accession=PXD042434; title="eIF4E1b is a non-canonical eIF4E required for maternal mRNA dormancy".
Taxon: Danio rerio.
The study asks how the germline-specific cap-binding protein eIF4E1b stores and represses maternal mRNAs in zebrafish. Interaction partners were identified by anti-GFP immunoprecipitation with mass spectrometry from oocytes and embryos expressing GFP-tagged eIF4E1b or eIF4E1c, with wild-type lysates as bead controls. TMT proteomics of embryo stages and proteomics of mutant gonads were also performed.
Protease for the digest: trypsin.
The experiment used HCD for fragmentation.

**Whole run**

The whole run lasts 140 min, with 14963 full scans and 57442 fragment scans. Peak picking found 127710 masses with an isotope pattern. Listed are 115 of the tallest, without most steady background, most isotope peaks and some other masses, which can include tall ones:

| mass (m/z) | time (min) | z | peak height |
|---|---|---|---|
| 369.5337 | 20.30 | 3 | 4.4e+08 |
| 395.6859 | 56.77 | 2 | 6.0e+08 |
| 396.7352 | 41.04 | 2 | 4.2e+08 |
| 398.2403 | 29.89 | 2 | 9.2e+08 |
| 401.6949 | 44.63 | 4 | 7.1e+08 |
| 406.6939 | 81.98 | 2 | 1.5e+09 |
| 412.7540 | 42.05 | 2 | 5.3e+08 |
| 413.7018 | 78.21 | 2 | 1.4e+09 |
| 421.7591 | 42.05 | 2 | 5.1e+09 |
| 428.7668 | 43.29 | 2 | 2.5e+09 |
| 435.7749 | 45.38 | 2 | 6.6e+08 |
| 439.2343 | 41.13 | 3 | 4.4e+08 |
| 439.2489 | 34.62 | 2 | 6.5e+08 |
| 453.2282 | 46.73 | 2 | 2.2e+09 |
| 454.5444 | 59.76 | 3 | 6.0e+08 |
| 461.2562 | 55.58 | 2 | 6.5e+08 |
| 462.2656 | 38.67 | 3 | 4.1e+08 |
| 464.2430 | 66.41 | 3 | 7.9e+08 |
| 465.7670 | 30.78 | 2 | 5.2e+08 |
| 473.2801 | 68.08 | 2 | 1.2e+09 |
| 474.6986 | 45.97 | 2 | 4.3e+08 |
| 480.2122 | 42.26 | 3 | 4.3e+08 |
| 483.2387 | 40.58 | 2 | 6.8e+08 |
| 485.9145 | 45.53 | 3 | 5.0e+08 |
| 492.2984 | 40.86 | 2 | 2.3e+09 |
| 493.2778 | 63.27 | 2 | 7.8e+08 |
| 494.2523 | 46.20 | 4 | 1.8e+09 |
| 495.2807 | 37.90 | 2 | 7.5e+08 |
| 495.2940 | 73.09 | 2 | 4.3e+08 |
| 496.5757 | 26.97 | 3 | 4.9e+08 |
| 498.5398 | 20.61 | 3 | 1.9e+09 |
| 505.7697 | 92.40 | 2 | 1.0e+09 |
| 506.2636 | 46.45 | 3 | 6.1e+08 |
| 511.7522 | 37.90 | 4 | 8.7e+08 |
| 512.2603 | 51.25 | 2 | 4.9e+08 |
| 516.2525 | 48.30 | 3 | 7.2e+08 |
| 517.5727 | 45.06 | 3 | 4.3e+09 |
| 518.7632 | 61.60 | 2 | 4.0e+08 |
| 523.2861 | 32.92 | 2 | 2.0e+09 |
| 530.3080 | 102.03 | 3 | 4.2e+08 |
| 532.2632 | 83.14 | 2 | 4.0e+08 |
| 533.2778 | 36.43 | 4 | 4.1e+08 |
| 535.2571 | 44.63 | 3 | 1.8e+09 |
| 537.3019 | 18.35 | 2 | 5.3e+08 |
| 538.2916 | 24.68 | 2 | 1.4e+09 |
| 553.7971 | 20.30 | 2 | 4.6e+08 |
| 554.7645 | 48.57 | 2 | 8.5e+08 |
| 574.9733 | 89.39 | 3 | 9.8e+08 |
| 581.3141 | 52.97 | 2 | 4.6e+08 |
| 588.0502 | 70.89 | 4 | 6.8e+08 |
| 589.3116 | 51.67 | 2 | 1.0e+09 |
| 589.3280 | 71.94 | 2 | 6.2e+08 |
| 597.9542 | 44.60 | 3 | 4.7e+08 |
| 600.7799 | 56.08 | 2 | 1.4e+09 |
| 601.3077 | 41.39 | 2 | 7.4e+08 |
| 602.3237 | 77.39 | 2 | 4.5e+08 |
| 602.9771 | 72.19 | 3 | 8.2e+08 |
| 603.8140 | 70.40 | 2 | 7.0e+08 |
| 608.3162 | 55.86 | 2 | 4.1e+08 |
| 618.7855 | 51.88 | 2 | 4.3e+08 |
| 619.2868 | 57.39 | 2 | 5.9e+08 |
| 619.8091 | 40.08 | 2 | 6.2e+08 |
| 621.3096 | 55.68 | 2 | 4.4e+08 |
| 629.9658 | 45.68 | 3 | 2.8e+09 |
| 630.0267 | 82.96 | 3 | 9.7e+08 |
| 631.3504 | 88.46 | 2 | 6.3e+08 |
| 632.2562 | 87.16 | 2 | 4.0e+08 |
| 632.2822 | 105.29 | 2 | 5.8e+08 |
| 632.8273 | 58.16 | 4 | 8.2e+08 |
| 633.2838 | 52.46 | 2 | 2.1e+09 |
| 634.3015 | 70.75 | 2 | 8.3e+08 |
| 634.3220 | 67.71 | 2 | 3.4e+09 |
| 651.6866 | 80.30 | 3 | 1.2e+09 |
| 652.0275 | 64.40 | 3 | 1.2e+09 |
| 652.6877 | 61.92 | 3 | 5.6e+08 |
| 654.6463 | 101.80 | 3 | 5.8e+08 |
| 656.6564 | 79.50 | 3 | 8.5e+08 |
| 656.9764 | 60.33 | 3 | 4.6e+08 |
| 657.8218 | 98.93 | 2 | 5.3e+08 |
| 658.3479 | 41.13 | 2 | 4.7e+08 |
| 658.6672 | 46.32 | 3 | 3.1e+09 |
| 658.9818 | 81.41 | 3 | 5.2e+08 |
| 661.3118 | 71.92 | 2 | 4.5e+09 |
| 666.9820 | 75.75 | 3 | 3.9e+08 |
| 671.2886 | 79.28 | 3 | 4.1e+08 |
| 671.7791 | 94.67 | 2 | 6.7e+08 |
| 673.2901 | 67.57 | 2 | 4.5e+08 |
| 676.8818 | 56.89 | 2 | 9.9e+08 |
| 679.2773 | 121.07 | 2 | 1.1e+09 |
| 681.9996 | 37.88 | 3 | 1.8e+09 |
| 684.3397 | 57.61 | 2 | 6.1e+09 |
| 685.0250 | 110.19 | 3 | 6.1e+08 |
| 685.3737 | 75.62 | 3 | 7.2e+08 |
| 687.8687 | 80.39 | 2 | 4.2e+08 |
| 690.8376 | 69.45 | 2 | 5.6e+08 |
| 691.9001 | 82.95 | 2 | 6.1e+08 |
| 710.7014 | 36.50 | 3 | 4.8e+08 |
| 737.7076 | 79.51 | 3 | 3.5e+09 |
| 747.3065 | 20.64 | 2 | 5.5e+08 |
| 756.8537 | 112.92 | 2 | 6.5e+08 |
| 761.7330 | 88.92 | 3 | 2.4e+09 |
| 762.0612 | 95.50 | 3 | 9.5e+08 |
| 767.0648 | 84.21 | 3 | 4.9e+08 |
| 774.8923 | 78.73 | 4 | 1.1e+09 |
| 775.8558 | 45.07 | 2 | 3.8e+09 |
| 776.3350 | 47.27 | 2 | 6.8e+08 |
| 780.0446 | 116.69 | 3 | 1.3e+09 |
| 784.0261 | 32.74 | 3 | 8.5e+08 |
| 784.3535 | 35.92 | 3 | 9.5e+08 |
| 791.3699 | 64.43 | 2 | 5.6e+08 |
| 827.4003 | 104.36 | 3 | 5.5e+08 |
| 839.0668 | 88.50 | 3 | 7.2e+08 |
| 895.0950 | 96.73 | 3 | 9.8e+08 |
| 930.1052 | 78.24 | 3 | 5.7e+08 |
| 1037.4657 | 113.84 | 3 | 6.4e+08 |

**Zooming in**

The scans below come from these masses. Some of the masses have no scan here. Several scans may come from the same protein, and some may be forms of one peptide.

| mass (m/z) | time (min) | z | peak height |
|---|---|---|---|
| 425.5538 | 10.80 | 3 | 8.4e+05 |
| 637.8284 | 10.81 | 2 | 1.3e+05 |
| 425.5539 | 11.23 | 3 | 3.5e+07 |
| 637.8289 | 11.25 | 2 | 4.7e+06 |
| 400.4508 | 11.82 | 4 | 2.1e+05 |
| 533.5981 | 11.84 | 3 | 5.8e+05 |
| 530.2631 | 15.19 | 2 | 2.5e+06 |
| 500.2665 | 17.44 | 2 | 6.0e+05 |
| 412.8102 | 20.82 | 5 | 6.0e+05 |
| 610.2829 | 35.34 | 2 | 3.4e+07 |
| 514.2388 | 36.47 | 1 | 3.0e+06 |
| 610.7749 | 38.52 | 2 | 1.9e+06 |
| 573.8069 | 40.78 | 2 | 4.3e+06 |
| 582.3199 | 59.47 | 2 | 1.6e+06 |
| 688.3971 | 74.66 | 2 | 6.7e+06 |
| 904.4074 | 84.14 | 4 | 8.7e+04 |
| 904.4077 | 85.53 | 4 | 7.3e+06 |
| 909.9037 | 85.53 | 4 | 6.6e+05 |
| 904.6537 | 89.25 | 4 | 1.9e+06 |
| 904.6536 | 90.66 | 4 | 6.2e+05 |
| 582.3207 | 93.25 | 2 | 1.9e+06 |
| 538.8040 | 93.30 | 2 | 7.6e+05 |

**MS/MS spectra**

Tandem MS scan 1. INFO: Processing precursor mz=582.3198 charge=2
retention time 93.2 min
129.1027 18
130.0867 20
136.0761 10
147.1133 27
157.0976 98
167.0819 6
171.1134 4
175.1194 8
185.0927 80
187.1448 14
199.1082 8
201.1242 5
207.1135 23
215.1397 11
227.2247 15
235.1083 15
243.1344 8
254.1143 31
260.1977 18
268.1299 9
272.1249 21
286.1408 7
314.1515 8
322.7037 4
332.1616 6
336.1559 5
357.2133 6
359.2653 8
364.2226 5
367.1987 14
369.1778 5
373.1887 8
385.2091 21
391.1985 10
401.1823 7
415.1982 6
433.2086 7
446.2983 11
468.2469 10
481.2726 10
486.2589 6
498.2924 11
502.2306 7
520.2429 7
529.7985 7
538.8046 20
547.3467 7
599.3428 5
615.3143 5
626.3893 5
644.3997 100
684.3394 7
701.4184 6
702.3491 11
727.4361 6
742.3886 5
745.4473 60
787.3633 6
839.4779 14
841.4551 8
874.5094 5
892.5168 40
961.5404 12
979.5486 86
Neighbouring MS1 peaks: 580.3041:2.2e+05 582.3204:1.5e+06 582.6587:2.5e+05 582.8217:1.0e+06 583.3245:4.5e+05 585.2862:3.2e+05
Best candidate: SPSFTPTSVIK (confidence 99%)
From: Eukaryotic translation initiation factor 4E transporter isoform X1 (eif4enif1, A0AC58JRD3)
Annotated peaks: 644.3997 y6, 157.0976 a2, 979.5486 y9, 185.0927 b2, 745.4473 y7, 892.5168 y8, 254.1143 b3-H2O, 147.1133 y1, 207.1135 int. SF-CO, 385.2091 int. PTSV, 272.1249 b3, 538.8046 y10^2+, 130.0867 y1-NH3, 260.1977 y2, 129.1027 y1-H2O, 235.1083 int. SF, 961.5404 y9-H2O, 446.2983 y4, 498.2924 int. PTSVI, 481.2726 y9-H2O^2+, 268.1299 int. PTS-H2O, 314.1515 int. PSF-H2O, 199.1082 int. TP, 359.2653 y3, 502.2306 b5-H2O, 529.7985 y10-H2O^2+, 433.2086 int. PSFT, 286.1408 int. PTS, 401.1823 b4-H2O, 520.2429 b5, 547.3467 y5, 332.1616 int. PSF, 787.3633 b8-H2O, 167.0819 b2-H2O, 727.4361 y7-H2O, 626.3893 y6-H2O, 336.1559 int. SFT, 874.5094 y8-H2O, 364.2226 y7-H2O^2+, 322.7037 y6^2+, 171.1134 int. TP-CO

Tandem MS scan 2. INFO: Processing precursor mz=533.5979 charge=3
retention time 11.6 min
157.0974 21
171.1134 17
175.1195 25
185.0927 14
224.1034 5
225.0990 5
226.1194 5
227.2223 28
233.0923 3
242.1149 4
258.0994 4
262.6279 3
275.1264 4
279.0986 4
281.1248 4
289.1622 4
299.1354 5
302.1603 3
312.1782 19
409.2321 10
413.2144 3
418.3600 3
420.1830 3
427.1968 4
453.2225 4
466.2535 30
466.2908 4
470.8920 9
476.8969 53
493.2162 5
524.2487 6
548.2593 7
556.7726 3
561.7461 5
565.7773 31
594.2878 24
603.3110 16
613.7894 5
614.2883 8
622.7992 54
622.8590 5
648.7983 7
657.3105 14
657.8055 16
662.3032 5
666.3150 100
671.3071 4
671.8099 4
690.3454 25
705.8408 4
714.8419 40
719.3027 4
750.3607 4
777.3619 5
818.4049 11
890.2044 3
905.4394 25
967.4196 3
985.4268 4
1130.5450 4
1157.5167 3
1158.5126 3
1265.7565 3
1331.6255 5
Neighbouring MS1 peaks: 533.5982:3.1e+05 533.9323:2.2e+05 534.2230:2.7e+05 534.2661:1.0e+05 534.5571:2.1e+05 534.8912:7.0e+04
Best candidate: VAPSGGPQSQSHGPHR (confidence 99%)
From: Eukaryotic translation initiation factor 4E transporter isoform X1 (eif4enif1, A0AC58JRD3)
Annotated peaks: 666.3150 y13^2+, 622.7992 y12^2+, 476.8969 y14^3+, 714.8419 y14^2+, 565.7773 y10^2+, 466.2535 y4, 905.4394 y8, 690.3454 y6, 175.1195 y1, 594.2878 y11^2+, 157.0974 int. PS-CO, 312.1782 y2, 171.1134 b2, 603.3110 y5, 657.8055 y13-NH3^2+, 657.3105 y13-H2O^2+, 185.0927 int. PS, 818.4049 y7, 409.2321 y3, 614.2883 y12-NH3^2+, 524.2487 int. PSGGPQ, 225.0990 int. SH, 226.1194 int. PQ, 299.1354 int. PSGG, 613.7894 y12-H2O^2+, 224.1034 int. PSG-H2O, 1331.6255 y13, 1130.5450 y10, 705.8408 y14-H2O^2+, 242.1149 int. PSG, 453.2225 y8^2+, 750.3607 y15^2+, 556.7726 y10-H2O^2+, 302.1603 y5^2+

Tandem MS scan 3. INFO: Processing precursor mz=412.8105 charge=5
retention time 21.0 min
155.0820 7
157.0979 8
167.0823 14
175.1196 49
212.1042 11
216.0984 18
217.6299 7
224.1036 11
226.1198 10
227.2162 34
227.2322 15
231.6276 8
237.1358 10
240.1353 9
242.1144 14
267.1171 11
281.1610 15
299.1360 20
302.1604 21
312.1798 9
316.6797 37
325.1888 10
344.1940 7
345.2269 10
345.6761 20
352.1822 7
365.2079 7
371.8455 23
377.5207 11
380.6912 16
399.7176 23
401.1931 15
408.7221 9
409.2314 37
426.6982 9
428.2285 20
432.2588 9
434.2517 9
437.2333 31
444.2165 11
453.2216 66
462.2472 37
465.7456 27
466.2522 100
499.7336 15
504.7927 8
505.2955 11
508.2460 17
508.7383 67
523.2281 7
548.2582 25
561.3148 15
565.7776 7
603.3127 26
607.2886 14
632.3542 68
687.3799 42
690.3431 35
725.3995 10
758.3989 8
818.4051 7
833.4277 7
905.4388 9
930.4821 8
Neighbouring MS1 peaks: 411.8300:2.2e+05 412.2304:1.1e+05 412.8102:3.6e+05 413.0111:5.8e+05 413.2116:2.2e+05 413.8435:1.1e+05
Against scan 2, this peptide measures about 461.24 Da heavier. The peaks in common include scan 2's y4, y5, y5^2+, y6, y7, y8, y8^2+ and y10^2+. Moved by the same mass: that scan's b2 to 632.3542 (b6 here).
Best candidate: PNLHVAPSGGPQSQSHGPHR (confidence 99%)
From: Eukaryotic translation initiation factor 4E transporter isoform X1 (eif4enif1, A0AC58JRD3)
Annotated peaks: 466.2522 y4, 632.3542 b6, 508.7383 y9-NH3^2+, 453.2216 y8^2+, 175.1196 y1, 462.2472 b4, 316.6797 b6^2+, 409.2314 y3, 690.3431 y6, 437.2333 b9^2+, 465.7456 b10^2+, 603.3127 y5, 399.7176 b8-H2O^2+, 302.1604 y5^2+, 299.1360 int. PSGG, 345.6761 y6^2+, 428.2285 b9-H2O^2+, 216.0984 int. QS, 508.2460 y9-H2O^2+, 281.1610 b5^2+, 561.3148 b5, 401.1931 y7-NH3^2+, 242.1144 int. PSG, 212.1042 b2, 224.1036 int. PSG-H2O, 377.5207 y10^3+, 444.2165 y8-H2O^2+, 325.1888 b3, 226.1198 int. PQ, 237.1358 int. HV, 408.7221 b8^2+, 434.2517 a4, 905.4388 y8, 312.1798 y2, 930.4821 b10, 231.6276 b4^2+, 155.0820 int. GP, 565.7776 y10^2+, 818.4051 y7, 365.2079 b7^2+

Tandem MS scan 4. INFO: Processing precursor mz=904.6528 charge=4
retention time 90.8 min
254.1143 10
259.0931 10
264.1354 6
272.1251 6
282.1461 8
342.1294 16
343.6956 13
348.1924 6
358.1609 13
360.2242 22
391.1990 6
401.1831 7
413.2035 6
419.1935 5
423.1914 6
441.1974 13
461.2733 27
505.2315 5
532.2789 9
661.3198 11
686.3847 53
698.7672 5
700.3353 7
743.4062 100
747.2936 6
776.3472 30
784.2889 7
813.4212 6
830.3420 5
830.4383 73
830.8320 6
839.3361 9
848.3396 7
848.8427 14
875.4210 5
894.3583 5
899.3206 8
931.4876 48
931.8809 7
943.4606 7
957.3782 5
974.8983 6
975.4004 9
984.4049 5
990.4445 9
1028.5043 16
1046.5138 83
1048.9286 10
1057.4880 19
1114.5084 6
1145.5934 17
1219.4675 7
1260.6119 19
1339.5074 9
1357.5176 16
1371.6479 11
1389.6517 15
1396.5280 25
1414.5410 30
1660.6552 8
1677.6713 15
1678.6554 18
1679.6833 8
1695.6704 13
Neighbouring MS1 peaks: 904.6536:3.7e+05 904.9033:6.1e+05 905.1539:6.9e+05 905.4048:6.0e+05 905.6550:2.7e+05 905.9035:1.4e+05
Best candidate: EETVN(deam)SHNSQDDGPPSPSSFLEDVDTSGPQTGGVK (confidence 40%); alternatively EETVNSHN(deam)SQDDGPPSPSSFLEDVDTSGPQTGGVK (confidence 35%); alternatively EETVNSHNSQ(deam)DDGPPSPSSFLEDVDTSGPQTGGVK (confidence 10%)
Localization is not certain.
From: Eukaryotic translation initiation factor 4E transporter isoform X1 (eif4enif1, A0AC58JRD3)
Annotated peaks, assuming the first: 743.4062 y8, 1046.5138 y11, 830.4383 y9, 686.3847 y7, 931.4876 y10, 1414.5410 b13, 461.2733 y5, 1396.5280 b13-H2O, 360.2242 y4, 1260.6119 y13, 1678.6554 b16-NH3, 1357.5176 b12, 342.1294 b3-H2O, 1028.5043 y11-H2O, 1677.6713 b16-H2O, 1389.6517 y14, 848.8427 b16^2+ 13C, 358.1609 int. LED, 343.6956 y7^2+, 1695.6704 b16, 441.1974 b4-H2O, 1371.6479 y14-H2O, 661.3198 int. PSSFLE, 259.0931 b2, 254.1143 int. SPS-H2O, 1048.9286 b20-NH3^2+, 532.2789 int. PSSFL, 975.4004 b19-H2O^2+ 13C, 839.3361 b16-H2O^2+, 1339.5074 b12-H2O, 282.1461 int. PPS, 848.3396 b16^2+, 264.1354 int. PPS-H2O, 974.8983 b19-H2O^2+, 272.1251 int. SPS, 747.2936 b14-H2O^2+, 348.1924 int. SFL, 505.2315 int. FLED, 698.7672 b13-H2O^2+, 419.1935 int. PSSF, 894.3583 b8-H2O

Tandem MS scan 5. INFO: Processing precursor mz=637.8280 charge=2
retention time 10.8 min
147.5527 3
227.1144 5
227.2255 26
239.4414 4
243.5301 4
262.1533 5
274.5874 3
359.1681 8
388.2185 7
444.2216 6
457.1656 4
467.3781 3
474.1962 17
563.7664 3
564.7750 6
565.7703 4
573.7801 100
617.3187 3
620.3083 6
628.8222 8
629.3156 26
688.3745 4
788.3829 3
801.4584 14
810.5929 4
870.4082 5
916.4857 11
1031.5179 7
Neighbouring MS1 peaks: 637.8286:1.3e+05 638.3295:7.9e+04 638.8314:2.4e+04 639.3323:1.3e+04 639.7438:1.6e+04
Best candidate: SRDDLGSRPGSK (confidence 99%)
From: Eukaryotic translation initiation factor 4E transporter isoform X1 (eif4enif1, A0AC58JRD3)
Annotated peaks: 629.3156 parent-NH3^2+, 474.1962 b4, 801.4584 y8, 916.4857 y9, 628.8222 parent-H2O^2+, 359.1681 b3, 388.2185 y4, 1031.5179 y10, 564.7750 b11^2+, 444.2216 b8^2+, 870.4082 b8-NH3, 227.1144 b2-NH3, 688.3745 y7, 457.1656 b4-NH3

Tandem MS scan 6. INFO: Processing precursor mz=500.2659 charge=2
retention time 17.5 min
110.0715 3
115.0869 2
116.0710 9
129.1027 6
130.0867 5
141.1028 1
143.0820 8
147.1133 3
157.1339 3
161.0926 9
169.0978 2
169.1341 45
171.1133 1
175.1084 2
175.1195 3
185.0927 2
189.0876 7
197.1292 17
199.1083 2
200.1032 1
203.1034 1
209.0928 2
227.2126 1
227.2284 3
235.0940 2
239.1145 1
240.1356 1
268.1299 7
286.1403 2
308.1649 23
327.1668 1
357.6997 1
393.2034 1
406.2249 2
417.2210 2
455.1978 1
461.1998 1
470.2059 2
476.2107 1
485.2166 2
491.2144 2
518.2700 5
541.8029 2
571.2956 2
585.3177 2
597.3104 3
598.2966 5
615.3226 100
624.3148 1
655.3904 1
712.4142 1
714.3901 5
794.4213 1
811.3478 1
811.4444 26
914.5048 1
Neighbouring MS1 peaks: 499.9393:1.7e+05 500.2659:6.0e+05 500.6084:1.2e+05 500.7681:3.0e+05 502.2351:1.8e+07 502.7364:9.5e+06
Best candidate: STPVPTQNR (confidence 99%)
From: Eukaryotic translation initiation factor 4E transporter isoform X1 (eif4enif1, A0AC58JRD3)
Annotated peaks: 615.3226 y5, 169.1341 int. PV-CO, 811.4444 y7, 308.1649 y5^2+, 197.1292 int. PV, 161.0926 a2, 268.1299 b3-H2O, 189.0876 b2, 714.3901 y6, 518.2700 y4, 598.2966 y5-NH3, 175.1195 y1, 597.3104 y5-H2O, 417.2210 y3, 406.2249 y7^2+, 286.1403 b3, 199.1083 int. TP, 357.6997 y6^2+, 327.1668 int. PTQ, 171.1133 int. TP-CO, 794.4213 y7-NH3

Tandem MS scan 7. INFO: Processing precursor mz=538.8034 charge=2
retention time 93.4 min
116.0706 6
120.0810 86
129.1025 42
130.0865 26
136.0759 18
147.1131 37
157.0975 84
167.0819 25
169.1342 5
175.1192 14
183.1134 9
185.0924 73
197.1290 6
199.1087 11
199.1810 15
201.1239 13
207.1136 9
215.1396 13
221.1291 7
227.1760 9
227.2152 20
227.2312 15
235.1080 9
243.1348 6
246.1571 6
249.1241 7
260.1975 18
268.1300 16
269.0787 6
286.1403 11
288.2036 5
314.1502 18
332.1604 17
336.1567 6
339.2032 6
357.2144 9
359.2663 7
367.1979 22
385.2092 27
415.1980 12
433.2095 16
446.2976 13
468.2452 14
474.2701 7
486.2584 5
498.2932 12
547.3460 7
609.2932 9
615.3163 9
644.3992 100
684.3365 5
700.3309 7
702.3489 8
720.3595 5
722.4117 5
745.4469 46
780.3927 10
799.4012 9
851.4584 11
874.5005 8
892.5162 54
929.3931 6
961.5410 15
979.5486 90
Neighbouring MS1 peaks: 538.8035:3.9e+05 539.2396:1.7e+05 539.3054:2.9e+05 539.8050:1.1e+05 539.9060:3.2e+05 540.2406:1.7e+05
Compared with scan 1, the neutral mass is about 87.03 Da lighter. Shared peaks include scan 1's y2, y3, y4, y5, y6, y7, y8 and y9. Moved by the same mass: that scan's b3 to 185.0924 (b2 here), b5 to 433.2095 (b4 here).
Best candidate: PSFTPTSVIK (confidence 99%)
From: Eukaryotic translation initiation factor 4E transporter isoform X1 (eif4enif1, A0AC58JRD3)
Annotated peaks: 644.3992 y6, 979.5486 y9, 120.0810 immonium F, 157.0975 a2, 185.0924 b2, 892.5162 y8, 745.4469 y7, 129.1025 y1-H2O, 147.1131 y1, 385.2092 int. PTSV, 130.0865 y1-NH3, 167.0819 b2-H2O, 260.1975 y2, 314.1502 b3-H2O, 332.1604 b3, 268.1300 int. PTS-H2O, 433.2095 b4, 961.5410 y9-H2O, 446.2976 y4, 498.2932 int. PTSVI, 415.1980 b4-H2O, 286.1403 int. PTS, 199.1087 int. TP, 207.1136 int. SF-CO, 799.4012 b8-H2O, 235.1080 int. SF, 874.5005 y8-H2O, 700.3309 b7-H2O, 547.3460 y5, 221.1291 int. FT-CO, 249.1241 int. FT, 359.2663 y3, 336.1567 int. SFT

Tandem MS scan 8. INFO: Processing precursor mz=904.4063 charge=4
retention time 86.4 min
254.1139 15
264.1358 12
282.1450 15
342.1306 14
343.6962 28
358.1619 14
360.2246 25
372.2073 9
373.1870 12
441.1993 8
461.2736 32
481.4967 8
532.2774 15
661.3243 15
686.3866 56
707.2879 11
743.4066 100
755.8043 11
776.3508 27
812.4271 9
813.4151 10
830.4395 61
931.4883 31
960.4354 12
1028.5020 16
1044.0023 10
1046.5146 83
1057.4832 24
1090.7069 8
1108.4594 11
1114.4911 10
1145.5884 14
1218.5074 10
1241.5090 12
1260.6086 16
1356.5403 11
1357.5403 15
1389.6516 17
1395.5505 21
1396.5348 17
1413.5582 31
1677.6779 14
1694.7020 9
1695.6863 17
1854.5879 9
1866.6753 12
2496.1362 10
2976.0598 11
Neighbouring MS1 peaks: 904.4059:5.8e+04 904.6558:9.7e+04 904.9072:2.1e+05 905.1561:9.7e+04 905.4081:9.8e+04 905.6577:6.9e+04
Best candidate: EETVNSHNSQDDGPPSPSSFLEDVDTSGPQTGGVK (confidence 90%)
From: Eukaryotic translation initiation factor 4E transporter isoform X1 (eif4enif1, A0AC58JRD3)
Annotated peaks: 743.4066 y8, 1046.5146 y11, 830.4395 y9, 686.3866 y7, 461.2736 y5, 931.4883 y10, 1413.5582 b13, 343.6962 y7^2+, 360.2246 y4, 1395.5505 b13-H2O, 1389.6516 y14, 1396.5348 b13-NH3, 1260.6086 y13, 1028.5020 y11-H2O, 661.3243 int. PSSFLE, 282.1450 int. PPS, 1357.5403 b12 13C, 532.2774 int. PSSFL, 342.1306 b3-H2O, 1145.5884 y12, 1677.6779 b16-NH3, 358.1619 int. LED, 264.1358 int. PPS-H2O, 1241.5090 b11, 755.8043 b14^2+, 1108.4594 b10-H2O, 1356.5403 b12, 707.2879 b13^2+, 813.4151 y9-NH3, 1044.0023 y21-H2O^2+, 1694.7020 b16, 372.2073 y8^2+, 812.4271 y9-H2O, 441.1993 b4-H2O

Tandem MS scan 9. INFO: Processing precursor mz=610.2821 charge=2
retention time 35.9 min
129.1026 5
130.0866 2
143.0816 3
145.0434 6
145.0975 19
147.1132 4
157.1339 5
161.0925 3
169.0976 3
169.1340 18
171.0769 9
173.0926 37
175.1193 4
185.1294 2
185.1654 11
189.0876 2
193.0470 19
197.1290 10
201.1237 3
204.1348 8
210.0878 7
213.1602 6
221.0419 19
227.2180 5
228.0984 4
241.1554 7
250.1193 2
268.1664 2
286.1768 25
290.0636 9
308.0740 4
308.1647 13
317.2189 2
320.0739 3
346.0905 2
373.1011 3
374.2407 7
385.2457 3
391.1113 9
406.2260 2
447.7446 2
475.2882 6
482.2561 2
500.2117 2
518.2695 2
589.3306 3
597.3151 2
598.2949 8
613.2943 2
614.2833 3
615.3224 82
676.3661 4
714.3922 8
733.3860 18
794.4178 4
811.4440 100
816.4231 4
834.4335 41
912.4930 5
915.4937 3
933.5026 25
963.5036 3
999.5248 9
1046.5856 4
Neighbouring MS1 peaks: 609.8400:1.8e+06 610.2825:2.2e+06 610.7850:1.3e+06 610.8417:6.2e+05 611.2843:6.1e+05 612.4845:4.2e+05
Against scan 6, the neutral mass is about 220.03 Da heavier. Recurring here: that scan's y1, y4, y5, y5^2+, y6, y7 and y7^2+.
Best candidate: AC[+45.9877]STPVPTQNR (confidence 90%)
From: Eukaryotic translation initiation factor 4E transporter isoform X1 (eif4enif1, A0AC58JRD3)
Annotated peaks: 811.4440 y7, 615.3224 y5, 193.0470 a2, 221.0419 b2, 169.1340 int. PV-CO, 308.1647 y5^2+, 197.1290 int. PV, 999.5248 y9, 391.1113 b4-H2O, 290.0636 b3-H2O, 171.0769 int. ST-H2O, 598.2949 y5-NH3, 714.3922 y6, 912.4930 y8, 794.4178 y7-NH3, 175.1193 y1, 308.0740 b3, 161.0925 int. ST-CO, 447.7446 y8-H2O^2+, 597.3151 y5-H2O, 518.2695 y4, 406.2260 y7^2+, 189.0876 int. ST
Another precursor seems to contribute: TAIVTGSNTGIGK, 2+, precursor 609.84. Ions: 147.1132 y1, 173.0926 b2, 204.1348 y2, 286.1768 b3, 317.2189 y3, 374.2407 y4, 385.2457 b4, 475.2882 y5, 589.3306 y6, 676.3661 y7, 733.3860 y8, 834.4335 y9, 933.5026 y10, 1046.5856 y11

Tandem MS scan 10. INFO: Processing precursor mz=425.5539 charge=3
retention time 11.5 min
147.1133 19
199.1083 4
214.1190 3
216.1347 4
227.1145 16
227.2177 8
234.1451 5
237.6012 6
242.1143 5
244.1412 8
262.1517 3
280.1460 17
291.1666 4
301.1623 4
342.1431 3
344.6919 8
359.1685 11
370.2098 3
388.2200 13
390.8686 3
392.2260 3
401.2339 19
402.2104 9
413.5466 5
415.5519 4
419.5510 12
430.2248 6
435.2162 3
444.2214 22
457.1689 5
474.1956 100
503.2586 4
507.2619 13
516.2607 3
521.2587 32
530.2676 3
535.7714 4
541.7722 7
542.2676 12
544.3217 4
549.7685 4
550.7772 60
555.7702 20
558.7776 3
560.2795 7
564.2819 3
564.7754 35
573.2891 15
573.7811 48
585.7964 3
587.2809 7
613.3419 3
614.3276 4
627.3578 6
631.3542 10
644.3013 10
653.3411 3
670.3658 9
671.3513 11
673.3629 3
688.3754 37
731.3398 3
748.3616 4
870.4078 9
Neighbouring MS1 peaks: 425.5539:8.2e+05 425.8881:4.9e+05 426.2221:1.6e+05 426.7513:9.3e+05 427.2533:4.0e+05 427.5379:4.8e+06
Same neutral mass as scan 5, in a different charge state. The peaks in common include that scan's b3, b4, b8^2+, b11^2+, y4 and y7.
Best candidate: SRDDLGSRPGSK (confidence 99%)
From: Eukaryotic translation initiation factor 4E transporter isoform X1 (eif4enif1, A0AC58JRD3)
Annotated peaks: 474.1956 b4, 688.3754 y7, 564.7754 b11^2+, 521.2587 b10^2+, 444.2214 b8^2+, 555.7702 b11-H2O^2+, 147.1133 y1, 401.2339 y8^2+, 227.1145 b2-NH3, 388.2200 y4, 419.5510 parent-H2O^3+, 359.1685 b3, 671.3513 y7-NH3, 631.3542 y6, 644.3013 b6, 670.3658 y7-H2O, 870.4078 b8-NH3, 344.6919 y7^2+, 244.1412 b2, 587.2809 b5, 237.6012 b4^2+, 234.1451 y2, 457.1689 b4-NH3, 242.1143 int. PGS, 291.1666 y3, 614.3276 y6-NH3, 301.1623 int. GSR, 216.1347 y2-H2O, 544.3217 y5, 613.3419 y6-H2O, 585.7964 y11-NH3^2+, 516.2607 y10^2+, 435.2162 b8-H2O^2+, 370.2098 y4-H2O, 731.3398 b7, 342.1431 b3-NH3, 392.2260 y8-H2O^2+

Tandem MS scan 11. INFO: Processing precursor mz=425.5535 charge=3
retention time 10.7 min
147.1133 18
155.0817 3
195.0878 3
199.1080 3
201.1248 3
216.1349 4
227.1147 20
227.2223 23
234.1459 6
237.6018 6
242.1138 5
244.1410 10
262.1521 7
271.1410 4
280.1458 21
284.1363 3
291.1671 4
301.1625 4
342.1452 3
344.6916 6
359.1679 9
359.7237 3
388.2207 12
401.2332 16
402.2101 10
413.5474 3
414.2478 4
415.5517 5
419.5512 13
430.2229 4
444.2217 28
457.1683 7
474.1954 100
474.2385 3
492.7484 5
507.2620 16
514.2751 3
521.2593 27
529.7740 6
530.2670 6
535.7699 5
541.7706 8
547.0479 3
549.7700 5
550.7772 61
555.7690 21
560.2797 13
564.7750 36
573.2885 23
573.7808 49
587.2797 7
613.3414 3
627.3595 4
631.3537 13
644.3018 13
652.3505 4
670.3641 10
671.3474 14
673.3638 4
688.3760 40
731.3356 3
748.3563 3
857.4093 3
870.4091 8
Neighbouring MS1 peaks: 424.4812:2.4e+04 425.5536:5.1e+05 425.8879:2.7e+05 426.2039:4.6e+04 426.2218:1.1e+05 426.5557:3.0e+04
The same precursor as scan 10. Recurring here: that scan's y1, y2, y3, y4, y6, y7, y7^2+ and y8^2+.
Best candidate: SRDDLGSRPGSK (confidence 99%)
From: Eukaryotic translation initiation factor 4E transporter isoform X1 (eif4enif1, A0AC58JRD3)
Annotated peaks: 474.1954 b4, 688.3760 y7, 564.7750 b11^2+, 444.2217 b8^2+, 521.2593 b10^2+, 555.7690 b11-H2O^2+, 227.1147 b2-NH3, 147.1133 y1, 401.2332 y8^2+, 671.3474 y7-NH3, 644.3018 b6, 419.5512 parent-H2O^3+, 631.3537 y6, 388.2207 y4, 670.3641 y7-H2O, 244.1410 b2, 359.1679 b3, 870.4091 b8-NH3, 457.1683 b4-NH3, 587.2797 b5, 237.6018 b4^2+, 234.1459 y2, 344.6916 y7^2+, 492.7484 b9^2+, 242.1138 int. PGS, 216.1349 y2-H2O, 414.2478 int. LGSR, 301.1625 int. GSR, 291.1671 y3, 155.0817 int. PG, 731.3356 b7, 342.1452 b3-NH3, 613.3414 y6-H2O

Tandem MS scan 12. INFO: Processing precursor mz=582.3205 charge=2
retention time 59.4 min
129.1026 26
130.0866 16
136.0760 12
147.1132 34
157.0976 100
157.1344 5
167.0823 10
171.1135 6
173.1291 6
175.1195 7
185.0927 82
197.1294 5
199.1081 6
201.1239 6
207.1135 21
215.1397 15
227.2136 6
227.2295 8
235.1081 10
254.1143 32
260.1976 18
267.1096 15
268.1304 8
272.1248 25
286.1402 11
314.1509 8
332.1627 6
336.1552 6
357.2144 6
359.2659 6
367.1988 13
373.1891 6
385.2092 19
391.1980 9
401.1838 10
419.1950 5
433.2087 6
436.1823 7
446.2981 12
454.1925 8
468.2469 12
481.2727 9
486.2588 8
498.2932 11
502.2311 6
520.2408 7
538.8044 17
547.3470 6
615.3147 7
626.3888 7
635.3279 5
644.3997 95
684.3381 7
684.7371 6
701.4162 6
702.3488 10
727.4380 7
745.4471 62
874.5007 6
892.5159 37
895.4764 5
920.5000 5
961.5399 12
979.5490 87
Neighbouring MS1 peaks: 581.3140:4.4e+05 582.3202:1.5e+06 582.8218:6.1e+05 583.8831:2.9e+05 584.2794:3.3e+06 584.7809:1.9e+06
Same precursor as scan 1, but 34 min earlier. Shared peaks include scan 1's y3, y4, y5, y6, y7, y8, y9 and y10^2+.
Best candidate: SPSFTPTSVIK (confidence 99%)
From: Eukaryotic translation initiation factor 4E transporter isoform X1 (eif4enif1, A0AC58JRD3)
Annotated peaks: 157.0976 a2, 644.3997 y6, 979.5490 y9, 185.0927 b2, 745.4471 y7, 892.5159 y8, 147.1132 y1, 254.1143 b3-H2O, 129.1026 y1-H2O, 272.1248 b3, 207.1135 int. SF-CO, 385.2092 int. PTSV, 260.1976 y2, 538.8044 y10^2+, 130.0866 y1-NH3, 961.5399 y9-H2O, 446.2981 y4, 498.2932 int. PTSVI, 286.1402 int. PTS, 235.1081 int. SF, 401.1838 b4-H2O, 167.0823 b2-H2O, 481.2727 y9-H2O^2+, 391.1980 a4, 268.1304 int. PTS-H2O, 314.1509 int. PSF-H2O, 727.4380 y7-H2O, 520.2408 b5, 626.3888 y6-H2O, 336.1552 int. SFT, 332.1627 int. PSF, 547.3470 y5, 874.5007 y8-H2O, 199.1081 int. TP, 359.2659 y3, 433.2087 int. PSFT, 171.1135 int. TP-CO, 502.2311 b5-H2O, 419.1950 b4

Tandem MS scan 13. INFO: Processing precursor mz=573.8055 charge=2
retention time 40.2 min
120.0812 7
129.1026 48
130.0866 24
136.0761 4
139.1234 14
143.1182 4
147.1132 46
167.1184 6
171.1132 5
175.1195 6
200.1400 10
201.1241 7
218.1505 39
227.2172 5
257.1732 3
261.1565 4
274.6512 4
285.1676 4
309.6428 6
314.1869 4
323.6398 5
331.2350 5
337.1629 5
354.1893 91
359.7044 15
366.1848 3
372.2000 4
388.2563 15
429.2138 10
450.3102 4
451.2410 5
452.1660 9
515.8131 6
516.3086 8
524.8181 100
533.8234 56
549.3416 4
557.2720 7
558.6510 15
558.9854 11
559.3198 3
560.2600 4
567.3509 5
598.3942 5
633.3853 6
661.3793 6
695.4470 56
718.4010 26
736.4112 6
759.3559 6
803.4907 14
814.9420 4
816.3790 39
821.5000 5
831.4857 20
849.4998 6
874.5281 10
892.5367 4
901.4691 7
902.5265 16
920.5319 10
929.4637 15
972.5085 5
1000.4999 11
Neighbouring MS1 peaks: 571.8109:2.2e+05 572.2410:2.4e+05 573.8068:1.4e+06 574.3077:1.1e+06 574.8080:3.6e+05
Best candidate: RGAS(ph)PPLGLAK (confidence 99%)
From: Eukaryotic translation initiation factor 4E transporter isoform X1 (eif4enif1, A0AC58JRD3)
Annotated peaks: 524.8181 parent-H3PO4^2+, 354.1893 b4-H3PO4, 695.4470 y7, 129.1026 y1-H2O, 147.1132 y1, 218.1505 y2, 816.3790 b8, 718.4010 b8-H3PO4, 130.0866 y1-NH3, 831.4857 b9-H3PO4, 902.5265 b10-H3PO4, 359.7044 b8-H3PO4^2+, 929.4637 b9, 388.2563 y4, 1000.4999 b10, 200.1400 y2-H2O, 452.1660 b4, 201.1241 y2-NH3, 901.4691 a9, 661.3793 b7-H3PO4, 759.3559 b7, 323.6398 b6^2+, 598.3942 y6, 451.2410 b5-H3PO4, 331.2350 y3, 171.1132 int. LG, 972.5085 a10, 143.1182 int. LG-CO, 274.6512 b6-H3PO4^2+, 285.1676 b3, 549.3416 int. PPLGLA, 257.1732 a3

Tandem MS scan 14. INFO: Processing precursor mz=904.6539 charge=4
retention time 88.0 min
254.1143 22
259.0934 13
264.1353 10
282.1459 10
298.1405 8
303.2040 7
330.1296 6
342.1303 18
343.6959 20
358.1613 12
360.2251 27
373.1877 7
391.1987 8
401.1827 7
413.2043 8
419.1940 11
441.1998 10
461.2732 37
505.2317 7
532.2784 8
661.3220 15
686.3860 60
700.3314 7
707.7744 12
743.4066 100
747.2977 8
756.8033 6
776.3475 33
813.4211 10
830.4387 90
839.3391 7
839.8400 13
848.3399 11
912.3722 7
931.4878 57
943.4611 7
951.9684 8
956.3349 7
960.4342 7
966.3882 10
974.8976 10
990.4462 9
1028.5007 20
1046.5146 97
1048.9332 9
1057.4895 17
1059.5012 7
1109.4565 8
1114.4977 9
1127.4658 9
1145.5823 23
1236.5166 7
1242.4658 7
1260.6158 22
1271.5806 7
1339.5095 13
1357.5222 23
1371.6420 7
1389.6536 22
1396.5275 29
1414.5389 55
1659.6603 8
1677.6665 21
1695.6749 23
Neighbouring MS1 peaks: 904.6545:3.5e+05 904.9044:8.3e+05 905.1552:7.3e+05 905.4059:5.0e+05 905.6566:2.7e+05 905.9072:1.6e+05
Against scan 8, the neutral mass is about 0.99 Da heavier. The peaks in common include scan 8's y7^2+, y8, y9, y10, y11, y12, y13 and y14. Moved by the same mass, divided by the ion's charge: that scan's b12 to 1357.5222, b13 to 1414.5389, b13^2+ to 707.7744, b16 to 1695.6749.
Best candidate: EETVNSHN(deam)SQDDGPPSPSSFLEDVDTSGPQTGGVK (confidence 50%); alternatively EETVN(deam)SHNSQDDGPPSPSSFLEDVDTSGPQTGGVK (confidence 40%)
Localization is not certain.
From: Eukaryotic translation initiation factor 4E transporter isoform X1 (eif4enif1, A0AC58JRD3)
Annotated peaks, assuming the first: 743.4066 y8, 1046.5146 y11, 830.4387 y9, 686.3860 y7, 931.4878 y10, 1414.5389 b13, 461.2732 y5, 1396.5275 b13-H2O, 360.2251 y4, 1357.5222 b12, 1145.5823 y12, 1695.6749 b16, 1260.6158 y13, 1389.6536 y14, 1677.6665 b16-H2O, 343.6959 y7^2+, 1028.5007 y11-H2O, 342.1303 b3-H2O, 661.3220 int. PSSFLE, 839.8400 b16-H2O^2+ 13C, 259.0934 b2, 1339.5095 b12-H2O, 358.1613 int. LED, 707.7744 b13^2+, 419.1940 int. PSSF, 848.3399 b16^2+, 282.1459 int. PPS, 264.1353 int. PPS-H2O, 974.8976 b19-H2O^2+, 441.1998 b4-H2O, 1127.4658 b10, 1109.4565 b10-H2O, 532.2784 int. PSSFL, 747.2977 b14-H2O^2+, 951.9684 y19-H2O^2+, 912.3722 b8, 1371.6420 y14-H2O, 505.2317 int. FLED, 303.2040 y3, 839.3391 b16-H2O^2+, 330.1296 int. DVD

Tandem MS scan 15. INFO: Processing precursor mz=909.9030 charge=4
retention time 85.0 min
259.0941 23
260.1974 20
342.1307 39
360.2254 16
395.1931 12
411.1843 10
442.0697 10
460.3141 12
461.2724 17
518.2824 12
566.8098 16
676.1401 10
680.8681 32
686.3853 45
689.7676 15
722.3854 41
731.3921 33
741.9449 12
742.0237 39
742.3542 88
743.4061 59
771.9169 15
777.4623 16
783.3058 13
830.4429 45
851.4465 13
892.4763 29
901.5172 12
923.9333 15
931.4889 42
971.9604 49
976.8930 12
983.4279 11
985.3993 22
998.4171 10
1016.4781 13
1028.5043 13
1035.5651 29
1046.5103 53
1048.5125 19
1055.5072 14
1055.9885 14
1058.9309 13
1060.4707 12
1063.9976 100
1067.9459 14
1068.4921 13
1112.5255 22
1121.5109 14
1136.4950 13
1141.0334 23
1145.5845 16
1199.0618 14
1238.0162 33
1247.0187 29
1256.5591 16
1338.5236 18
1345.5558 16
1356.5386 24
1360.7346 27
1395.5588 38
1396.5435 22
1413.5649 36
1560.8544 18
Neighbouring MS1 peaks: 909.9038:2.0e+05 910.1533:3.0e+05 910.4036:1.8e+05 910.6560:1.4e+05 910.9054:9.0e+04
Best candidate: EETVNSHNSQDDGPPSPSSFLEDVDTSGPQTGGVK, carrying a sodium ion in place of a proton (+21.982 Da) at an undetermined site (confidence 40%)
From: Eukaryotic translation initiation factor 4E transporter isoform X1 (eif4enif1, A0AC58JRD3), if the peptide is right
Annotated peaks: 1063.9976 y21^2+, 743.4061 y8, 1046.5103 y11, 971.9604 y19^2+, 830.4429 y9, 686.3853 y7, 931.4889 y10, 342.1307 b3-H2O, 1395.5588 b13-H2O, 1413.5649 b13, 1238.0162 b23-NH3^2+, 1356.5386 b12, 1141.0334 y23^2+, 259.0941 b2, 1112.5255 y22^2+, 1396.5435 b13-NH3, 1338.5236 b12-H2O, 461.2724 y5, 360.2254 y4, 1145.5845 y12, 1028.5043 y11-H2O, 998.4171 b9

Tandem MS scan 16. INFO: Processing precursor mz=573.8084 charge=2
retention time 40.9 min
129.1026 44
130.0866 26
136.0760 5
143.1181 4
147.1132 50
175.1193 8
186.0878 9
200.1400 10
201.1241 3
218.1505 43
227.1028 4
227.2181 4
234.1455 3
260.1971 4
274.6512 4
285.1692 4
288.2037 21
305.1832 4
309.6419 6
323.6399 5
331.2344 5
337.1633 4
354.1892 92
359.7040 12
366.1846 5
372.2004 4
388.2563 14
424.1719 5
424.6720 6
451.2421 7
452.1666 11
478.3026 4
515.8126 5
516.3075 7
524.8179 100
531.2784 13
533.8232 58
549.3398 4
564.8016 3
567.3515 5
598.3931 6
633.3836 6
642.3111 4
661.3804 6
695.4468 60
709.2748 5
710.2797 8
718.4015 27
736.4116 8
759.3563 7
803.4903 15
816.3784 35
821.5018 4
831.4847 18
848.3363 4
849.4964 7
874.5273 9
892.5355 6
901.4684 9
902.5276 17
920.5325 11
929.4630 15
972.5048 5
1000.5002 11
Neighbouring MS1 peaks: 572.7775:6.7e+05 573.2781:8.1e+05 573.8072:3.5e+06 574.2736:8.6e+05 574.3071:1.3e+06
The same precursor as scan 13. The peaks in common include that scan's b9, b10, y1, y2, y3, y4, y6 and y7.
Best candidate: RGAS(ph)PPLGLAK (confidence 99%)
From: Eukaryotic translation initiation factor 4E transporter isoform X1 (eif4enif1, A0AC58JRD3)
Annotated peaks: 524.8179 parent-H3PO4^2+, 354.1892 b4-H3PO4, 695.4468 y7, 147.1132 y1, 129.1026 y1-H2O, 218.1505 y2, 816.3784 b8, 718.4015 b8-H3PO4, 130.0866 y1-NH3, 831.4847 b9-H3PO4, 902.5276 b10-H3PO4, 929.4630 b9, 388.2563 y4, 359.7040 b8-H3PO4^2+, 452.1666 b4, 1000.5002 b10, 200.1400 y2-H2O, 901.4684 a9, 759.3563 b7, 451.2421 b5-H3PO4, 598.3931 y6, 661.3804 b7-H3PO4, 892.5355 y10-H3PO4, 972.5048 a10, 323.6399 b6^2+, 331.2344 y3, 424.1719 a4, 274.6512 b6-H3PO4^2+, 549.3398 int. PPLGLA, 285.1692 b3, 478.3026 int. PPLGL, 201.1241 y2-NH3, 564.8016 parent-H2O^2+

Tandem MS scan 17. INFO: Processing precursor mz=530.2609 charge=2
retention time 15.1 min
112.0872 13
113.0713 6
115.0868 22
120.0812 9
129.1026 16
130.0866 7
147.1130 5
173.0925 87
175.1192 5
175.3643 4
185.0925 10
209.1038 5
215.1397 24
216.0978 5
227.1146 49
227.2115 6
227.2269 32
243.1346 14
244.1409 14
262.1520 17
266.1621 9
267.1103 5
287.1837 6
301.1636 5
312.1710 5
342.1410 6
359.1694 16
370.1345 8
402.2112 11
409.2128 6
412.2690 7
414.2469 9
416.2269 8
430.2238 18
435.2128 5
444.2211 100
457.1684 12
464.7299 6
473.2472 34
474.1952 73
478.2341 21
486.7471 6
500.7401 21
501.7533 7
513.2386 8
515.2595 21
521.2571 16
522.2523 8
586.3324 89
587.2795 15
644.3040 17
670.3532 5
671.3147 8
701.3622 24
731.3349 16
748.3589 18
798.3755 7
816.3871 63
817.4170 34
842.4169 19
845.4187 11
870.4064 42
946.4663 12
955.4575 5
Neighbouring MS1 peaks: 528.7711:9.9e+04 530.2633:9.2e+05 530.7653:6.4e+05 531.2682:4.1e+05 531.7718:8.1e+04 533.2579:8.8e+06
Against scan 11, the neutral mass is about 215.13 Da lighter. Shared peaks include scan 11's b2, b3, b4, b5, b6, b7 and b8^2+. Moved by the same mass: that scan's y4 to 173.0925 (y2 here), y6 to 416.2269 (y4 here), y7 to 473.2472 (y5 here).
Best candidate: SRDDLGSRPG (confidence 90%)
From: Eukaryotic translation initiation factor 4E transporter isoform X1 (eif4enif1, A0AC58JRD3)
Annotated peaks: 444.2211 b8^2+, 586.3324 y6, 173.0925 y2, 474.1952 b4, 816.3871 y8, 227.1146 b2-NH3, 870.4064 b8-NH3, 473.2472 y5, 701.3622 y7, 478.2341 y9-NH3^2+, 644.3040 b6, 521.2571 parent-H2O^2+, 731.3349 b7, 359.1694 b3, 587.2795 b5, 244.1409 b2, 112.0872 immonium R-NH3, 457.1684 b4-NH3, 414.2469 int. LGSR, 416.2269 y4, 798.3755 y8-H2O, 486.7471 y9^2+, 342.1410 b3-NH3, 312.1710 y3-NH3, 955.4575 y9-NH3, 435.2128 b8-H2O^2+, 301.1636 int. GSR

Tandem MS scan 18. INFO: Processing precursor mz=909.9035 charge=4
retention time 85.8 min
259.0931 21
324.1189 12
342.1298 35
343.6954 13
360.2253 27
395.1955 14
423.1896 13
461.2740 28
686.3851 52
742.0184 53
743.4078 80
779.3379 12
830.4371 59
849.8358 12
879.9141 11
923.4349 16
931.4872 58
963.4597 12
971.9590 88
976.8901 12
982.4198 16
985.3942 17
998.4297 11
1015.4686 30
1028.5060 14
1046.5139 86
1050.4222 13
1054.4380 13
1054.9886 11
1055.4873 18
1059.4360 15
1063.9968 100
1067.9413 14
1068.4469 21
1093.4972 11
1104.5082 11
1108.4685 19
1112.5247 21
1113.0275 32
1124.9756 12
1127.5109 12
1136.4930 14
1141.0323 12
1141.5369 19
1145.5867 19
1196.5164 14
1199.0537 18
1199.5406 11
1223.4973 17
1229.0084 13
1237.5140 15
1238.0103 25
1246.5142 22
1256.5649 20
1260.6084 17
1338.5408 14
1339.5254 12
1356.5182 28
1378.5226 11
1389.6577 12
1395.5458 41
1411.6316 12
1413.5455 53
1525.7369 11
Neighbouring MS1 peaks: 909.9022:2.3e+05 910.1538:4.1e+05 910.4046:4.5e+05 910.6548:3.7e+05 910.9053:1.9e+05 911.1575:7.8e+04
Best candidate: no confident match

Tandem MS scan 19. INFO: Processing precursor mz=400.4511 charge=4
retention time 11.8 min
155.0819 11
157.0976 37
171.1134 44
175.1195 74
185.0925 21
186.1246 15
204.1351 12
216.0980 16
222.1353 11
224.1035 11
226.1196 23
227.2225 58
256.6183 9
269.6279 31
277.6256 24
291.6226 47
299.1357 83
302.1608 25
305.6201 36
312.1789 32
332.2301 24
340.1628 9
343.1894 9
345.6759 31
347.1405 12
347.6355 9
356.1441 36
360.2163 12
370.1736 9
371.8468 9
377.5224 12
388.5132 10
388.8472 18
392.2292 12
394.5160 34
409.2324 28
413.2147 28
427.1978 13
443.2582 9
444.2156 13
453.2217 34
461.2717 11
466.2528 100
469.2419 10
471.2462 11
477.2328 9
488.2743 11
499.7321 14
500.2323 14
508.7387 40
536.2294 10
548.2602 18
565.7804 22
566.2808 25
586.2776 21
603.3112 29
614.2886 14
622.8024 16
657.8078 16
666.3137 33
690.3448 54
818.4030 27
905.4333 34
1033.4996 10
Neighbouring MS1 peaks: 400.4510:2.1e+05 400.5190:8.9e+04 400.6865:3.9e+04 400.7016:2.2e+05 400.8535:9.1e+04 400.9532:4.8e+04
Same neutral mass as scan 2, at another charge and at about the same time. Shared peaks include scan 2's y5^2+, y6, y7, y8, y8^2+, y10^2+, y12^2+ and y13^2+.
Best candidate: VAPSGGPQSQSHGPHR (confidence 99%)
From: Eukaryotic translation initiation factor 4E transporter isoform X1 (eif4enif1, A0AC58JRD3)
Annotated peaks: 466.2528 y4, 299.1357 int. PSGG, 175.1195 y1, 690.3448 y6, 171.1134 b2, 508.7387 y9-NH3^2+, 157.0976 int. PS-CO, 453.2217 y8^2+, 905.4333 y8, 666.3137 y13^2+, 312.1789 y2, 345.6759 y6^2+, 603.3112 y5, 409.2324 y3, 818.4030 y7, 566.2808 y10^2+ 13C, 302.1608 y5^2+, 226.1196 int. PQ, 565.7804 y10^2+, 185.0925 int. PS, 657.8078 y13-NH3^2+, 216.0980 int. QS, 622.8024 y12^2+, 614.2886 y12-NH3^2+, 444.2156 y8-H2O^2+, 377.5224 y10^3+, 155.0819 int. GP, 469.2419 b6, 1033.4996 y9, 370.1736 int. GPQS, 340.1628 int. GGPQ

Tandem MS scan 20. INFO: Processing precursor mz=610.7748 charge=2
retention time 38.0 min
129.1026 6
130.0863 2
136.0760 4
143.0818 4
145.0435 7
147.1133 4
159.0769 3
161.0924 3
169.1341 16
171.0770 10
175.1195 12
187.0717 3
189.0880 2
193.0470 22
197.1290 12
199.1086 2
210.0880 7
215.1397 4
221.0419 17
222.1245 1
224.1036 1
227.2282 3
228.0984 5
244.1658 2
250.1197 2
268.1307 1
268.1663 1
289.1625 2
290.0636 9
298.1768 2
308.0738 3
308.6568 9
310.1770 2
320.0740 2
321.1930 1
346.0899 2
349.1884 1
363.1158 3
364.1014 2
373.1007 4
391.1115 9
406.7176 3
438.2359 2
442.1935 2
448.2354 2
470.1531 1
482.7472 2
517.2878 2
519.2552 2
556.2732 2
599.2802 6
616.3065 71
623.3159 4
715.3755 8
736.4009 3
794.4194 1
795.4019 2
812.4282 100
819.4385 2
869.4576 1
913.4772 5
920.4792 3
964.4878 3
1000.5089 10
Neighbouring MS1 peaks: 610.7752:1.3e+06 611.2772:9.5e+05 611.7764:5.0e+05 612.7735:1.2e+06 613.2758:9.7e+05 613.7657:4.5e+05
Relative to scan 9, this peptide measures about 0.99 Da heavier. Shared peaks include scan 9's b2, b3 and y1. Shifted by that mass, divided by the ion's charge: scan 9's y4 to 519.2552, y5 to 616.3065, y5^2+ to 308.6568, y6 to 715.3755, y7 to 812.4282.
Best candidate: AC[+45.9877]STPVPTQ[+0.9840]NR (confidence 80%); alternatively AC[+45.9877]STPVPTQN[+0.9840]R (confidence 10%)
Localization is not certain.
From: Eukaryotic translation initiation factor 4E transporter isoform X1 (eif4enif1, A0AC58JRD3)
Annotated peaks, assuming the first: 812.4282 y7, 616.3065 y5, 193.0470 a2, 221.0419 b2, 169.1341 int. PV-CO, 197.1290 int. PV, 175.1195 y1, 1000.5089 y9, 171.0770 int. ST-H2O, 308.6568 y5^2+, 290.0636 b3-H2O, 391.1115 b4-H2O, 715.3755 y6, 599.2802 y5-NH3, 913.4772 y8, 406.7176 y7^2+, 161.0924 int. ST-CO, 308.0738 b3, 795.4019 y7-NH3, 199.1086 int. TP, 448.2354 y8-H2O^2+, 442.1935 int. PTQ[+0.9840]N, 189.0880 int. ST, 519.2552 y4, 298.1768 int. TPV, 289.1625 y2, 349.1884 y6-H2O^2+, 794.4194 y7-H2O

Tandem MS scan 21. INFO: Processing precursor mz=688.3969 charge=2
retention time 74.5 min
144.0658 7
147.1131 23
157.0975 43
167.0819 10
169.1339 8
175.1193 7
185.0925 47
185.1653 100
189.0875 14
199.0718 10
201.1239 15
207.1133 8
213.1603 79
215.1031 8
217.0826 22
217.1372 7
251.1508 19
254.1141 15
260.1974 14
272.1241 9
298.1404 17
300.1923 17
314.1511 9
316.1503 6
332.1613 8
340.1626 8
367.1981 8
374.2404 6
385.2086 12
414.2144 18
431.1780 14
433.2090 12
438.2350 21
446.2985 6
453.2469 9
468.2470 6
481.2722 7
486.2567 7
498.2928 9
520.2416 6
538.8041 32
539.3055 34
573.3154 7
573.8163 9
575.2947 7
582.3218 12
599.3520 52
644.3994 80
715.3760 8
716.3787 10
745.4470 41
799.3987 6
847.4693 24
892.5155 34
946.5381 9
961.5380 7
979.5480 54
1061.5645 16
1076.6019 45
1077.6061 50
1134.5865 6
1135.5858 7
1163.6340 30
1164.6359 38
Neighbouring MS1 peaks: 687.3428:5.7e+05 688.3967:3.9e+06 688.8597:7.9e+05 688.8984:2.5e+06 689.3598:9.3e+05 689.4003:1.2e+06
Relative to scan 12, the neutral mass is about 212.15 Da heavier. Shared peaks include that scan's y1, y2, y4, y6, y7, y8, y9 and y10^2+.
Best candidate: VLSPSFTPTSVIK (confidence 99%)
From: Eukaryotic translation initiation factor 4E transporter isoform X1 (eif4enif1, A0AC58JRD3)
Annotated peaks: 185.1653 a2, 644.3994 y6, 213.1603 b2, 979.5480 y9, 1077.6061 y10 13C, 185.0925 int. SP, 1076.6019 y10, 157.0975 int. SP-CO, 745.4470 y7, 1164.6359 y11 13C, 892.5155 y8, 539.3055 y10^2+ 13C, 538.8041 y10^2+, 1163.6340 y11, 147.1131 y1, 300.1923 b3, 201.1239 int. LS, 254.1141 int. SPS-H2O, 189.0875 int. TS, 260.1974 y2, 385.2086 int. LSPS, 433.2090 int. PSFT, 582.3218 y11^2+, 167.0819 int. SP-H2O, 314.1511 int. PSF-H2O, 498.2928 int. PTSVI, 272.1241 int. SPS, 573.8163 y11-H2O^2+ 13C, 332.1613 int. PSF, 961.5380 y9-H2O, 481.2722 y9-H2O^2+, 573.3154 y11-H2O^2+, 446.2985 y4

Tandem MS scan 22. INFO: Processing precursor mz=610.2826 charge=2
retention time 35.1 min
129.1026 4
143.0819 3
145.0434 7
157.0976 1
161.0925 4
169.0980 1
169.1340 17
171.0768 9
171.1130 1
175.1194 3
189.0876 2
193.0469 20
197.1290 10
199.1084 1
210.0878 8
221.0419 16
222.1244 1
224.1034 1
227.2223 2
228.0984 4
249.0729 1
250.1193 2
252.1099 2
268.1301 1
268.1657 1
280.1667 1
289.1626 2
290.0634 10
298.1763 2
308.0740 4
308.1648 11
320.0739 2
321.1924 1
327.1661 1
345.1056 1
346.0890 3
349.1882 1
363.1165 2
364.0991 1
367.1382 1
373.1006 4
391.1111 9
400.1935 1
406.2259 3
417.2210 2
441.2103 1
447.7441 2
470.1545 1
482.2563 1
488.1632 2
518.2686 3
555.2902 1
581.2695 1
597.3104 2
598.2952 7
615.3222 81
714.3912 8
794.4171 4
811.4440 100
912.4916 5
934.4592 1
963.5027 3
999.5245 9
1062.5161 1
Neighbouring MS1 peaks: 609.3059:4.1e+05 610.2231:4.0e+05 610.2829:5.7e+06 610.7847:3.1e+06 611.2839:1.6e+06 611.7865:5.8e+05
The same precursor as scan 9. Recurring here: that scan's y4, y5, y5^2+, y6, y7, y7^2+, y8 and y9.
Best candidate: AC[+45.9877]STPVPTQNR (confidence 90%)
From: Eukaryotic translation initiation factor 4E transporter isoform X1 (eif4enif1, A0AC58JRD3)
Annotated peaks: 811.4440 y7, 615.3222 y5, 193.0469 a2, 169.1340 int. PV-CO, 221.0419 b2, 308.1648 y5^2+, 290.0634 b3-H2O, 197.1290 int. PV, 391.1111 b4-H2O, 999.5245 y9, 171.0768 int. ST-H2O, 714.3912 y6, 598.2952 y5-NH3, 912.4916 y8, 794.4171 y7-NH3, 161.0925 int. ST-CO, 308.0740 b3, 175.1194 y1, 406.2259 y7^2+, 518.2686 y4, 447.7441 y8-H2O^2+, 189.0876 int. ST, 597.3104 y5-H2O, 289.1626 y2, 488.1632 b5-H2O, 298.1763 int. TPV, 417.2210 y3, 199.1084 int. TP, 280.1667 int. TPV-H2O, 327.1661 int. PTQ, 400.1935 y3-NH3, 441.2103 int. PTQN, 349.1882 y6-NH3^2+, 171.1130 int. TP-CO

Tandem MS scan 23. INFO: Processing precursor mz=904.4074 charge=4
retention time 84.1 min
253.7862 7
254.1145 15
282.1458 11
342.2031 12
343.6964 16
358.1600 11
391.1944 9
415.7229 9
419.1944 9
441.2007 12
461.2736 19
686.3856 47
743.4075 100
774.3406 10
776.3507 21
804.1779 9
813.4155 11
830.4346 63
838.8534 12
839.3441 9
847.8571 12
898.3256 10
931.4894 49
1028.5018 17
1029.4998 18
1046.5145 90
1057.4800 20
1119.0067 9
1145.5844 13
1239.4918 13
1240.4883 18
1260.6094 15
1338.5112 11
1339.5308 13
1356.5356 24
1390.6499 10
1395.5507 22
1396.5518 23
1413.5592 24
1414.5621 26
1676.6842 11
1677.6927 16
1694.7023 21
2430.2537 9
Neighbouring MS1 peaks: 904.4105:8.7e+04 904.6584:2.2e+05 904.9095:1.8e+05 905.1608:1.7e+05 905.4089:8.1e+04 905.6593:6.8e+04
Same precursor as scan 8, but 2 min earlier. The peaks in common include scan 8's y7, y7^2+, y8, y9, y10, y11, y12 and y13.
Best candidate: EETVNSHNSQDDGPPSPSSFLEDVDTSGPQTGGVK (confidence 90%)
From: Eukaryotic translation initiation factor 4E transporter isoform X1 (eif4enif1, A0AC58JRD3)
Annotated peaks: 743.4075 y8, 1046.5145 y11, 830.4346 y9, 931.4894 y10, 686.3856 y7, 1414.5621 b13 13C, 1413.5592 b13, 1356.5356 b12, 1396.5518 b13-H2O 13C, 1395.5507 b13-H2O, 1694.7023 b16, 461.2736 y5, 1029.4998 y11-H2O 13C, 1028.5018 y11-H2O, 343.6964 y7^2+, 1677.6927 b16-H2O 13C, 1260.6094 y13, 1145.5844 y12, 441.2007 b4-H2O, 847.8571 b16^2+, 838.8534 b16-H2O^2+, 813.4155 y9-NH3, 282.1458 int. PPS, 1676.6842 b16-H2O, 358.1600 int. LED, 419.1944 int. PSSF, 839.3441 b16-NH3^2+, 415.7229 y9^2+

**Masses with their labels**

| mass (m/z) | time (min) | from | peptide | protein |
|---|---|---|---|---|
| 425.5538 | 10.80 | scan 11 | SRDDLGSRPGSK | eif4enif1 |
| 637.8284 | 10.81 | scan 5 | SRDDLGSRPGSK | eif4enif1 |
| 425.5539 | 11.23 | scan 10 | SRDDLGSRPGSK | eif4enif1 |
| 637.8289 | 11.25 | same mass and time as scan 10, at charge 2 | SRDDLGSRPGSK | eif4enif1 |
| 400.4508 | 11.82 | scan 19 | VAPSGGPQSQSHGPHR | eif4enif1 |
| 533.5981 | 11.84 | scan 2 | VAPSGGPQSQSHGPHR | eif4enif1 |
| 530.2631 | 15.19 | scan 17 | SRDDLGSRPG | eif4enif1 |
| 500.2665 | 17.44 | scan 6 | STPVPTQNR | eif4enif1 |
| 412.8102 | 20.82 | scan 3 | PNLHVAPSGGPQSQSHGPHR | eif4enif1 |
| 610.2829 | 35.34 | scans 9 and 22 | AC[+45.9877]STPVPTQNR | eif4enif1 |
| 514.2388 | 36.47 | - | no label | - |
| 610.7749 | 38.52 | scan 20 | AC[+45.9877]STPVPTQ[+0.9840]NR (site uncertain) | eif4enif1 |
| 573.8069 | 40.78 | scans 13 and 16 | RGAS(ph)PPLGLAK | eif4enif1 |
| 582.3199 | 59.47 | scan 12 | SPSFTPTSVIK | eif4enif1 |
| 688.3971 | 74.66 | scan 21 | VLSPSFTPTSVIK | eif4enif1 |
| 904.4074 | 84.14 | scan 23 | EETVNSHNSQDDGPPSPSSFLEDVDTSGPQTGGVK | eif4enif1 |
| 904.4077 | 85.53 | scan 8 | EETVNSHNSQDDGPPSPSSFLEDVDTSGPQTGGVK | eif4enif1 |
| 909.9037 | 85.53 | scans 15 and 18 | EETVNSHNSQDDGPPSPSSFLEDVDTSGPQTGGVK with a sodium ion in place of a proton (+21.982 Da) (unlocalised) (only a guess) | eif4enif1, if the peptide is right |
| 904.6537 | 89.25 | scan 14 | EETVNSHN(deam)SQDDGPPSPSSFLEDVDTSGPQTGGVK (site uncertain) | eif4enif1 |
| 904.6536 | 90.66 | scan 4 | EETVN(deam)SHNSQDDGPPSPSSFLEDVDTSGPQTGGVK (site uncertain) | eif4enif1 |
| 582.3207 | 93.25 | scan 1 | SPSFTPTSVIK | eif4enif1 |
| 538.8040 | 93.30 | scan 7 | PSFTPTSVIK | eif4enif1 |

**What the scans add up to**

- Scans 1, 2, 3, 4, 5, 6, 7, 8, 9, 10, 11, 12, 13, 14, 16, 17, 19, 20, 21, 22 and 23: 11 peptides of Eukaryotic translation initiation factor 4E transporter isoform X1 (eif4enif1, A0AC58JRD3). These scans cover residues 666-678, 687-744, 881-900 and 905-915 of its 944 residues. Scan 15 may belong here too.